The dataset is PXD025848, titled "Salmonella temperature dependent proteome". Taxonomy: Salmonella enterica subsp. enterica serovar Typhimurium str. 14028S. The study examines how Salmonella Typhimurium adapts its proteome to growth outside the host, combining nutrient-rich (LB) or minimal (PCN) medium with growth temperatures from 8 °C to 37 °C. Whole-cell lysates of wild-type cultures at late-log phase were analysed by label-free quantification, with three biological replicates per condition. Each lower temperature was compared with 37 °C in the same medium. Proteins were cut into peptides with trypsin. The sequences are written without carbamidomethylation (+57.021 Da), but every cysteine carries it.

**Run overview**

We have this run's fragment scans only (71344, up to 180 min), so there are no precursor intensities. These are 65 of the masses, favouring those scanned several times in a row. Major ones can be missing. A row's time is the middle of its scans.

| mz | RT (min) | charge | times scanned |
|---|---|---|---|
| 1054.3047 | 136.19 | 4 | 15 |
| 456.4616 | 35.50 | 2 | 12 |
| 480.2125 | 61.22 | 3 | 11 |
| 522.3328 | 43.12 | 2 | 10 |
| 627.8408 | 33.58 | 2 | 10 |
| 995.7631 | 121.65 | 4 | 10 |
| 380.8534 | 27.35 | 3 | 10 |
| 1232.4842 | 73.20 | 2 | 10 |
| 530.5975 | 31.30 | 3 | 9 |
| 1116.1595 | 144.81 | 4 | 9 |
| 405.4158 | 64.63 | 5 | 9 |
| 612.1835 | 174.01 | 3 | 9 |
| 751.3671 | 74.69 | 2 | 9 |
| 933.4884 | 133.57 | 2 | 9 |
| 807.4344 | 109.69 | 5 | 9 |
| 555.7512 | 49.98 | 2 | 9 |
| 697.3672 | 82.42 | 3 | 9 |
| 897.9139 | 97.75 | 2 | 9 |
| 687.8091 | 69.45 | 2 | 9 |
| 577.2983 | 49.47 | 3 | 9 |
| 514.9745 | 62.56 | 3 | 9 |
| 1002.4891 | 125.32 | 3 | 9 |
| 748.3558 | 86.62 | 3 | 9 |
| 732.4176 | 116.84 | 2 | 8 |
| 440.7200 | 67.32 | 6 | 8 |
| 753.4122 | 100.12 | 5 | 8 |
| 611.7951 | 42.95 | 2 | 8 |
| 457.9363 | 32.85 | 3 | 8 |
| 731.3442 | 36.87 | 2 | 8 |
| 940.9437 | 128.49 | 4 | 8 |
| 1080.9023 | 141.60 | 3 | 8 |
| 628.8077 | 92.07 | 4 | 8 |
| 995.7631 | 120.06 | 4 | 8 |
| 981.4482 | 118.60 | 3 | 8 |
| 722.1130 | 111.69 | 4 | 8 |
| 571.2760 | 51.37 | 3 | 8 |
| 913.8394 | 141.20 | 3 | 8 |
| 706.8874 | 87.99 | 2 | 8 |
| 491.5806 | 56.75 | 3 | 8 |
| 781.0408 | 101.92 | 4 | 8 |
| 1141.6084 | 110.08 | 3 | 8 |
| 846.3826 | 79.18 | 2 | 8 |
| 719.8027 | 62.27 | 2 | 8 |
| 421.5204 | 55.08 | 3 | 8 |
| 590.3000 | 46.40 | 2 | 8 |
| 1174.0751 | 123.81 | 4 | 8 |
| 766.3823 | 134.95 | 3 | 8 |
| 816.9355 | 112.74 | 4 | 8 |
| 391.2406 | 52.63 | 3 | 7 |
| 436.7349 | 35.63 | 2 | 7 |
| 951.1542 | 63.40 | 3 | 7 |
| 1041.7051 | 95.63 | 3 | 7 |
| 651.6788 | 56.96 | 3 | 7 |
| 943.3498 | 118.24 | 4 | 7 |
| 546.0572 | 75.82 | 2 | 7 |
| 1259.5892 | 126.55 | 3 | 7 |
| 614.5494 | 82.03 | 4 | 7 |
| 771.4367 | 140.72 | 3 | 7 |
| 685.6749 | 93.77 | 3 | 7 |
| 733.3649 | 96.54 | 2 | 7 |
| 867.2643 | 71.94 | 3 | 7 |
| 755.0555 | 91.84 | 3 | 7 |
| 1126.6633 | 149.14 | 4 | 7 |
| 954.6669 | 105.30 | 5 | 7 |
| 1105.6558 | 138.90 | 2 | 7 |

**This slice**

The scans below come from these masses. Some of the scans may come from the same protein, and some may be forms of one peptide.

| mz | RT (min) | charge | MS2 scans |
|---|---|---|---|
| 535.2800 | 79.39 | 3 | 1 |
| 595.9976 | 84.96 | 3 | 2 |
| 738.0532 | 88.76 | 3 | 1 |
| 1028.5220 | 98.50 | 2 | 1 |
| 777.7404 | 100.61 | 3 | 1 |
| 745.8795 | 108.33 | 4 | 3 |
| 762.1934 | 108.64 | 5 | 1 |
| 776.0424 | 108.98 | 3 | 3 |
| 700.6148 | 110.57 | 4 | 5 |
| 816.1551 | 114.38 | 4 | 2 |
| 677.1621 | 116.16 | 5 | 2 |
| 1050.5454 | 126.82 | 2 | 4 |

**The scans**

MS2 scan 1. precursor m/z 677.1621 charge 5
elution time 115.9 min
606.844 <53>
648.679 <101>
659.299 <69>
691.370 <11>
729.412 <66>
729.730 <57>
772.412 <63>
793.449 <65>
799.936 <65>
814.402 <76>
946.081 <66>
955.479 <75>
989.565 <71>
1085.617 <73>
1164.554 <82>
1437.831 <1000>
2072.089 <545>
Ions assigned: 606.844 y10²⁺, 1437.831 y12 +PK, 648.679 y16³⁺, 2072.089 y18 +GA, 691.370 y18³⁺, 955.479 b9
Top candidate: GEEVDRIVGLEIGADDYIPKPFNPRELLAR
Conf.: possible, 60%
Alternative assignments: nothing close
Protein: DNA-binding dual transcriptional regulator OmpR (ompR, P0AA19), if the peptide is right

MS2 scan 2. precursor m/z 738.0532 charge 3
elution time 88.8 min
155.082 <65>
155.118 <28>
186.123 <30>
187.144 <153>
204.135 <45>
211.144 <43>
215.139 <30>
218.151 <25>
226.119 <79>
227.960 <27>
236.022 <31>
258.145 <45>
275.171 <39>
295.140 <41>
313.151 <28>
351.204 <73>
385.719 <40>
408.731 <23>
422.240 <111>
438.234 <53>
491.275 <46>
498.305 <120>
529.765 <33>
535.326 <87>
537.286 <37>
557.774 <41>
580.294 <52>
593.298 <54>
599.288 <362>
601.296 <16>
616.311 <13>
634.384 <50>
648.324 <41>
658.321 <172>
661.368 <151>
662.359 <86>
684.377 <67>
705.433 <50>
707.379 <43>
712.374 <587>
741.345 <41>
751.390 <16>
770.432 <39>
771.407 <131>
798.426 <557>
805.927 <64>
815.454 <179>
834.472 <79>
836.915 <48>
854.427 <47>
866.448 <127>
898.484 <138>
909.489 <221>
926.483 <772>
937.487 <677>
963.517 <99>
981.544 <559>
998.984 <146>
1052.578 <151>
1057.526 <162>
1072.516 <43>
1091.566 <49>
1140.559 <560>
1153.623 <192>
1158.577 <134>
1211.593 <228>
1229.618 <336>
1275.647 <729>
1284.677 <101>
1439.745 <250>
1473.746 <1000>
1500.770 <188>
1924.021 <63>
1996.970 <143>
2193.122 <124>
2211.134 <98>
Ions assigned: 204.135 y2 +GK, 351.204 y3 +F, 422.240 y4 +A, 535.326 y5 +I, 634.384 y6 +V, 705.433 y7 +A, 834.472 y8 +E, 963.517 y9 +E, 1091.566 y10 +Q, 1275.647 y12 +PS, 1500.770 y15 +PGA, 599.288 b5, 712.374 b6 +L, 866.448 b8 +PG, 937.487 b9 +A, 186.123 y2-H2O, 408.731 y8-H2O²⁺, 537.286 y10-H2O²⁺, 798.426 y16-H2O²⁺, 616.311 b12-H2O²⁺, 684.377 a6, 909.489 a9, 226.119 int. PGA, 295.140 int. PSQ-H2O, 313.151 int. PSQ
Top candidate: RQANELPGAPSQEEAVIAFGK
Conf.: confident, 99%
Alternative assignments: nothing close
Protein: DNA-binding dual transcriptional regulator OmpR (ompR, P0AA19)
Looks chimeric with: RLVEYHQMTAPLIGYYQK, charge 3, m/z 737.39; its peaks: 275.171 y2, 438.234 y3, 498.305 b4, 601.296 y4, 658.321 y5, 661.368 b5, 771.407 y6, 926.483 b7, 981.544 y8, 1052.578 y9, 1057.526 b8, 1153.623 y10, 1158.577 b9, 1229.618 b10, 1439.745 b12

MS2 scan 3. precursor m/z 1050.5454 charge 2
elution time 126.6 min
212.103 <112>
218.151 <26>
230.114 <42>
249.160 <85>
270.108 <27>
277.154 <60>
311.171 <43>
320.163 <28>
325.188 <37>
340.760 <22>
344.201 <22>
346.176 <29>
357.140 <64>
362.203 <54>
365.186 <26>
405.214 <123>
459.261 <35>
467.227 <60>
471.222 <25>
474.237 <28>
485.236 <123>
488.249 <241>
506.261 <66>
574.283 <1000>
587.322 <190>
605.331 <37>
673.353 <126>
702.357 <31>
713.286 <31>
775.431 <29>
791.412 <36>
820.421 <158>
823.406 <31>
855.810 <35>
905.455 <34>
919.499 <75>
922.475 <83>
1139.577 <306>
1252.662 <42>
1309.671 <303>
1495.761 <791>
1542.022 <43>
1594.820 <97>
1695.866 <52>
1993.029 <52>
Ions assigned: 218.151 y2 +KA, 362.203 y4 +GS, 574.283 y6 +PD, 673.353 y7 +V, 820.421 y8 +F, 919.499 y9 +V, 1139.577 y11 +GY, 1252.662 y12 +L, 1309.671 y13 +G, 1495.761 y14 +W, 1594.820 y15 +V, 1695.866 y16 +T, 277.154 b2 +YI, 405.214 b3 +Q, 506.261 b4 +T, 605.331 b5 +V, 791.412 b6 +W, 488.249 b4-H2O, 587.322 b5-H2O, 1993.029 b18-H2O, 249.160 a2, 212.103 int. QT-H2O, 230.114 int. QT, 270.108 int. PDG, 320.163 int. GYV, 357.140 int. PDGS, 467.227 int. GYVF, 485.236 int. PDGSK
Top candidate: YIQTVWGLGYVFVPDGSKA
Conf.: confident, 99%
Alternative assignments: nothing close
Protein: DNA-binding dual transcriptional regulator OmpR (ompR, P0AA19)

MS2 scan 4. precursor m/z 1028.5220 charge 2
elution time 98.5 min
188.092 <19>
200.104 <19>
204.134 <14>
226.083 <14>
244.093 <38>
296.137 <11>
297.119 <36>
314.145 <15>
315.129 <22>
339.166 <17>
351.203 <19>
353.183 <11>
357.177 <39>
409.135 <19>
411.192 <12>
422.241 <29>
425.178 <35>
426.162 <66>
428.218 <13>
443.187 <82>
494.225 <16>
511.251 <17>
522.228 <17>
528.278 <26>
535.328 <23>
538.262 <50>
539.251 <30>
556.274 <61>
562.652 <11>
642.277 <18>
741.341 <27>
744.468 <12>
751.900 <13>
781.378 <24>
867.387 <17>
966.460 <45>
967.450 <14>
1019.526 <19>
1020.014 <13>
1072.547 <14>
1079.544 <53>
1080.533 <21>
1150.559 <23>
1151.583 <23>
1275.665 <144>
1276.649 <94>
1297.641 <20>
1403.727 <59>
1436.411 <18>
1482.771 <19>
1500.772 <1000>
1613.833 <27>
Relative to scan 2, the neutral mass is about 156.11 Da lighter. Recurring here: scan 2's y2, y3, y4, y5, y12 and y15. Moved by the same mass: that scan's b5 to 443.187 (b4 here), b6 to 556.274 (b5 here), b9 to 781.378 (b8 here).
Ions assigned: 204.134 y2 +GK, 351.203 y3 +F, 422.241 y4 +A, 535.328 y5 +I, 1275.665 y12, 1403.727 y14 +GA, 1500.772 y15 +P, 1613.833 y16 +L, 200.104 b2 +QA, 314.145 b3 +N, 443.187 b4 +E, 556.274 b5 +L, 781.378 b8 +PGA, 1482.771 y15-H2O, 296.137 b3-H2O, 297.119 b3-NH3, 425.178 b4-H2O, 426.162 b4-NH3, 538.262 b5-H2O, 539.251 b5-NH3, 528.278 a5, 1019.526 precursor-H2O²⁺, 1020.014 precursor-NH3²⁺, 226.083 int. NE-H2O, 244.093 int. NE, 315.129 int. ANE, 339.166 int. NEL-H2O, 357.177 int. NEL, 642.277 int. PSQEEA
Top candidate: QANELPGAPSQEEAVIAFGK
Conf.: confident, 99%
Alternative assignments: nothing close
Protein: DNA-binding dual transcriptional regulator OmpR (ompR, P0AA19)

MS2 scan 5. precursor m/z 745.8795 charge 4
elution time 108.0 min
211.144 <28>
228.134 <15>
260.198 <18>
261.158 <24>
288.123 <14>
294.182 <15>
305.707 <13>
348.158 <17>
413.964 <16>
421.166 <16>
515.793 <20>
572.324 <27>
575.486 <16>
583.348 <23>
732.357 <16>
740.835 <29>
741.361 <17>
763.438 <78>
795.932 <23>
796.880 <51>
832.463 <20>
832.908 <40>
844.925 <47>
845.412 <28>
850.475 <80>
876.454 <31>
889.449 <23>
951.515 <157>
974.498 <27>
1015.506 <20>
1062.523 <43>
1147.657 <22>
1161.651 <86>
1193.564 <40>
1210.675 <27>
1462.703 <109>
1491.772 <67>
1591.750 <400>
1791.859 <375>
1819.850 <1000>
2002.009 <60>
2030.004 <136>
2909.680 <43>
Ions assigned: 260.198 y2 +LK, 763.438 y7, 850.475 y8 +S, 951.515 y9 +T, 1161.651 y11 +PL, 228.134 b2 +LN, 1062.523 b9, 1462.703 b12 +RED, 1591.750 b13 +E, 1819.850 b15 +PM, 2030.004 b17 +PL, 1015.506 b17²⁺, 832.463 y8-H2O, 572.324 y11-H2O²⁺, 1193.564 b21-H2O²⁺, 1791.859 a15, 741.361 precursor-H2O⁴⁺, 211.144 int. PL, 348.158 int. EFA
Top candidate: LNLGTREMFREDEPMPLTSGEFAVLK
Conf.: probable, 90%
Alternative assignments: nothing close
Protein: DNA-binding dual transcriptional regulator OmpR (ompR, P0AA19)

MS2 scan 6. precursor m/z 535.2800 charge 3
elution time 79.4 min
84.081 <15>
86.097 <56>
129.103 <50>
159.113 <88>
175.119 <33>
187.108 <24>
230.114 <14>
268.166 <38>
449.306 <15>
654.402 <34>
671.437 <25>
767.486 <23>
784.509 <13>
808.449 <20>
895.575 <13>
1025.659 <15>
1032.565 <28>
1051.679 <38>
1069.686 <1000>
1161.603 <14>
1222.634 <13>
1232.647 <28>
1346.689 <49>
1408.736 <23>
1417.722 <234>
Ions assigned: 175.119 y1 +R, 1032.565 y8, 1161.603 y9 +E, 1232.647 y10 +A, 1346.689 y11 +N, 1417.722 y12 +A, 187.108 b2 +SV, 159.113 a2, 86.097 imm L/I
Top candidate: SVANAEQMDRLLTR
Conf.: probable, 90%
Alternative assignments: nothing close
Protein: DNA-binding dual transcriptional regulator OmpR (ompR, P0AA19)

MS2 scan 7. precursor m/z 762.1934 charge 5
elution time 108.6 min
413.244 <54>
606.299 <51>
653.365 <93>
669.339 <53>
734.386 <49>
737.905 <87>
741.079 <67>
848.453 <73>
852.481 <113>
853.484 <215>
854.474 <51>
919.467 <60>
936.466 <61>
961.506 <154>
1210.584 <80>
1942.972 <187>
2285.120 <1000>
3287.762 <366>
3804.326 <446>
Ions assigned: no assignments
Top candidate: no confident match

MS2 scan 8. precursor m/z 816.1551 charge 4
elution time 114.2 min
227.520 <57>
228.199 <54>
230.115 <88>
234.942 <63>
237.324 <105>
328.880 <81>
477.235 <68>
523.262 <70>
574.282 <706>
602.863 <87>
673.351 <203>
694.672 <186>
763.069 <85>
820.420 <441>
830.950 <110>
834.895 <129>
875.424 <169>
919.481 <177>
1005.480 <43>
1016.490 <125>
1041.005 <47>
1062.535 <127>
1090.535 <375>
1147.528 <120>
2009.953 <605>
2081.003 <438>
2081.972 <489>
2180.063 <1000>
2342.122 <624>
Compared with scan 3, the neutral mass is about 1161.52 Da heavier. Shared peaks include that scan's y6, y7, y8 and y9.
Ions assigned: 477.235 y5, 574.282 y6 +P, 673.351 y7 +V, 820.420 y8 +F, 919.481 y9 +V, 2009.953 b17, 1005.480 b17²⁺, 2180.063 b19 +LG, 1090.535 b19²⁺, 230.115 y5-H2O²⁺, 875.424 b15-NH3²⁺
Top candidate: MVEEDPAHPRYIQTVWGLGYVFVPDGSKA
Conf.: probable, 90%
Alternative assignments: nothing close
Protein: DNA-binding dual transcriptional regulator OmpR (ompR, P0AA19)

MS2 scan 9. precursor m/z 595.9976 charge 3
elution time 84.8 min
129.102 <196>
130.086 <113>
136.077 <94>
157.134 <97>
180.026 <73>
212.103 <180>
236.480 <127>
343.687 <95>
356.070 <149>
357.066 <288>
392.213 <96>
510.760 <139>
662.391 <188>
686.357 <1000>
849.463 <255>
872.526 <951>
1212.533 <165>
Ions assigned: 662.391 y6, 872.526 y8 +PI, 686.357 b6, 343.687 b6²⁺, 392.213 b7²⁺ +P, 129.102 y1-H2O, 130.086 y1-NH3, 212.103 int. NP
Top candidate: LRSQSNPMPIIMVTAK
Conf.: probable, 90%
Alternative assignments: nothing close
Protein: DNA-binding dual transcriptional regulator OmpR (ompR, P0AA19)

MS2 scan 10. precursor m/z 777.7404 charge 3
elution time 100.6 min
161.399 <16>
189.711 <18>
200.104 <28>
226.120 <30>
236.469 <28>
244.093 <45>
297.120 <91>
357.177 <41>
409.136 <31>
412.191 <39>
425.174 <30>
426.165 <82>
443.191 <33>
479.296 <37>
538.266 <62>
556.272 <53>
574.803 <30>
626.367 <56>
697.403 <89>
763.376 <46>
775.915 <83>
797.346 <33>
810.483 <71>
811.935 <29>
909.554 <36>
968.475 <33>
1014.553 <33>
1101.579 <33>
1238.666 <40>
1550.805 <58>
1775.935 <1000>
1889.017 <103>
Against scan 4, this peptide measures about 275.17 Da heavier. Shared peaks include scan 4's b2, b4 and b5. Moved by the same mass: that scan's y2 to 479.296 (y4 here), y3 to 626.367 (y5 here), y4 to 697.403 (y6 here), y5 to 810.483 (y7 here), y12 to 1550.805 (y14 here).
Ions assigned: 479.296 y4, 626.367 y5 +F, 697.403 y6 +A, 810.483 y7 +I, 909.554 y8 +V, 1238.666 y11 +EEA, 1550.805 y14 +PSQ, 775.915 y14²⁺, 1775.935 y17 +PGA, 1889.017 y18 +L, 200.104 b2 +QA, 443.191 b4 +NE, 556.272 b5 +L, 297.120 b3-NH3, 425.174 b4-H2O, 426.165 b4-NH3, 538.266 b5-H2O, 763.376 b8-H2O, 226.120 int. PGA, 244.093 int. NE, 357.177 int. NEL
Top candidate: QANELPGAPSQEEAVIAFGKFK
Conf.: probable, 90%
Alternative assignments: nothing close
Protein: DNA-binding dual transcriptional regulator OmpR (ompR, P0AA19)

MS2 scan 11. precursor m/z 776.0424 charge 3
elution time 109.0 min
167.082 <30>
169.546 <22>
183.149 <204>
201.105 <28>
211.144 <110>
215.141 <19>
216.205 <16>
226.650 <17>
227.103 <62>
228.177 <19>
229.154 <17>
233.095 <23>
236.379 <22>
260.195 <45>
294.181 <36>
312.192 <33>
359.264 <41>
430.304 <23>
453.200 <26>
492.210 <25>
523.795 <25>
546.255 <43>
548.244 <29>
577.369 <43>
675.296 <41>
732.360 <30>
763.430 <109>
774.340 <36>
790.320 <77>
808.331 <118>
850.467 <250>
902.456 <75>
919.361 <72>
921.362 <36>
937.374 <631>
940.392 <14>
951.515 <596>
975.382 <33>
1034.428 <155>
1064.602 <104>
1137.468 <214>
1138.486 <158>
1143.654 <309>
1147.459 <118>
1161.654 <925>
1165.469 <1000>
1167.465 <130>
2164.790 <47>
Against scan 5, the neutral mass is about 654.38 Da lighter. Shared peaks include scan 5's y2, y7, y8, y9 and y11. Moved by the same mass: scan 5's b12 to 808.331 (b6 here), b13 to 937.374 (b7 here), b15 to 1165.469 (b9 here).
Ions assigned: 260.195 y2 +LK, 359.264 y3 +V, 430.304 y4 +A, 577.369 y5 +F, 763.430 y7 +GE, 850.467 y8 +S, 951.515 y9 +T, 1064.602 y10 +L, 1161.654 y11 +P, 808.331 b6, 937.374 b7 +E, 1034.428 b8 +P, 1165.469 b9 +M, 523.795 y10-H2O²⁺, 1143.654 y11-H2O, 546.255 b4-H2O, 675.296 b5-H2O, 790.320 b6-H2O, 919.361 b7-H2O, 1147.459 b9-H2O, 940.392 b16-NH3²⁺, 233.095 a2, 1137.468 a9, 183.149 int. PL-CO, 211.144 int. PL, 215.141 int. LT, 227.103 int. EP, 294.181 int. PLT-H2O, 312.192 int. PLT, 548.244 int. FRED
Top candidate: EMFREDEPMPLTSGEFAVLK
Conf.: confident, 99%
Alternative assignments: nothing close
Protein: DNA-binding dual transcriptional regulator OmpR (ompR, P0AA19)

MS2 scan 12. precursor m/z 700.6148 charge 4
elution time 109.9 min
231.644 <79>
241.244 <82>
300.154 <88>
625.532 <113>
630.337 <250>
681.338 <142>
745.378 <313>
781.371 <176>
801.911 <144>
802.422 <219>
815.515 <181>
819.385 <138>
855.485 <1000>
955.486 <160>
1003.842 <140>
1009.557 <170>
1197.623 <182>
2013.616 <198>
Ions assigned: 630.337 y5, 855.485 y7 +PK, 745.378 y13²⁺, 801.911 y14²⁺ +I, 955.486 b9, 1197.623 b11 +LE, 300.154 int. GLE
Top candidate: GEEVDRIVGLEIGADDYIPKPFNPR
Conf.: probable, 90%
Alternative assignments: nothing close
Protein: DNA-binding dual transcriptional regulator OmpR (ompR, P0AA19)

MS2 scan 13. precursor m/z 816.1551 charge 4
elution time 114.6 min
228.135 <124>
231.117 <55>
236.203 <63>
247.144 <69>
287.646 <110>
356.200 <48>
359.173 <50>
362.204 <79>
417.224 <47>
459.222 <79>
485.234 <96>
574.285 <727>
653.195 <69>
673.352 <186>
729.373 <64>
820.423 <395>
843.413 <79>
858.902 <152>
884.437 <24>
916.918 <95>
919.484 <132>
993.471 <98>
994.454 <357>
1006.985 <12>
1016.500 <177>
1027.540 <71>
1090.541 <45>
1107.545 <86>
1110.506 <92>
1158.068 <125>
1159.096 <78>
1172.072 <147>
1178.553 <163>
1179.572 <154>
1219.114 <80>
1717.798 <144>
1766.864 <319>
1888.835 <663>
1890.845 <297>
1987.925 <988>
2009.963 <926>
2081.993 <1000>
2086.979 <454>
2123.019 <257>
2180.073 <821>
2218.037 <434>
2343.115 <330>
Same precursor as scan 8 and at about the same time. Shared peaks include scan 8's b17, b19, b19²⁺, y6, y7, y8 and y9.
Ions assigned: 362.204 y4, 574.285 y6 +PD, 287.646 y6²⁺, 673.352 y7 +V, 820.423 y8 +F, 919.484 y9 +V, 231.117 b2 +MV, 1766.864 b15, 2009.963 b17 +WG, 2123.019 b18 +L, 2180.073 b19 +G, 1090.541 b19²⁺, 2343.115 b20 +Y, 1172.072 b20²⁺, 459.222 y5-H2O, 228.135 int. GLG, 247.144 int. VF, 417.224 int. PRY, 485.234 int. PDGSK
Top candidate: MVEEDPAHPRYIQTVWGLGYVFVPDGSKA
Conf.: probable, 90%
Alternative assignments: nothing close
Protein: DNA-binding dual transcriptional regulator OmpR (ompR, P0AA19)

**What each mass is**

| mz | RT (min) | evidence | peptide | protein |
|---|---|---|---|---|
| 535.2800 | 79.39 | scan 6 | SVANAEQMDRLLTR | ompR |
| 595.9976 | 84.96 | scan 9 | LRSQSNPMPIIMVTAK | ompR |
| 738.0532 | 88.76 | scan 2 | RQANELPGAPSQEEAVIAFGK | ompR |
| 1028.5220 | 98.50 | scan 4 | QANELPGAPSQEEAVIAFGK | ompR |
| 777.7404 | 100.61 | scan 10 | QANELPGAPSQEEAVIAFGKFK | ompR |
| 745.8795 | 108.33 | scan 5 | LNLGTREMFREDEPMPLTSGEFAVLK | ompR |
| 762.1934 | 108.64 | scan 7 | unknown | - |
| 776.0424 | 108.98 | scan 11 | EMFREDEPMPLTSGEFAVLK | ompR |
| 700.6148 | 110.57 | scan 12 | GEEVDRIVGLEIGADDYIPKPFNPR | ompR |
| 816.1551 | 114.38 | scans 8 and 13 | MVEEDPAHPRYIQTVWGLGYVFVPDGSKA | ompR |
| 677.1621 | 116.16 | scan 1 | GEEVDRIVGLEIGADDYIPKPFNPRELLAR (uncertain) | ompR, if the peptide is right |
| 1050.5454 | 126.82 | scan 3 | YIQTVWGLGYVFVPDGSKA | ompR |

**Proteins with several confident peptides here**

- Scans 2, 3, 4, 5, 6, 8, 9, 10, 11, 12 and 13: 10 peptides of DNA-binding dual transcriptional regulator OmpR (ompR, P0AA19). These scans cover residues 33-46, 70-110, 122-170 and 211-239 of its 239 residues. Scan 1 may belong here too.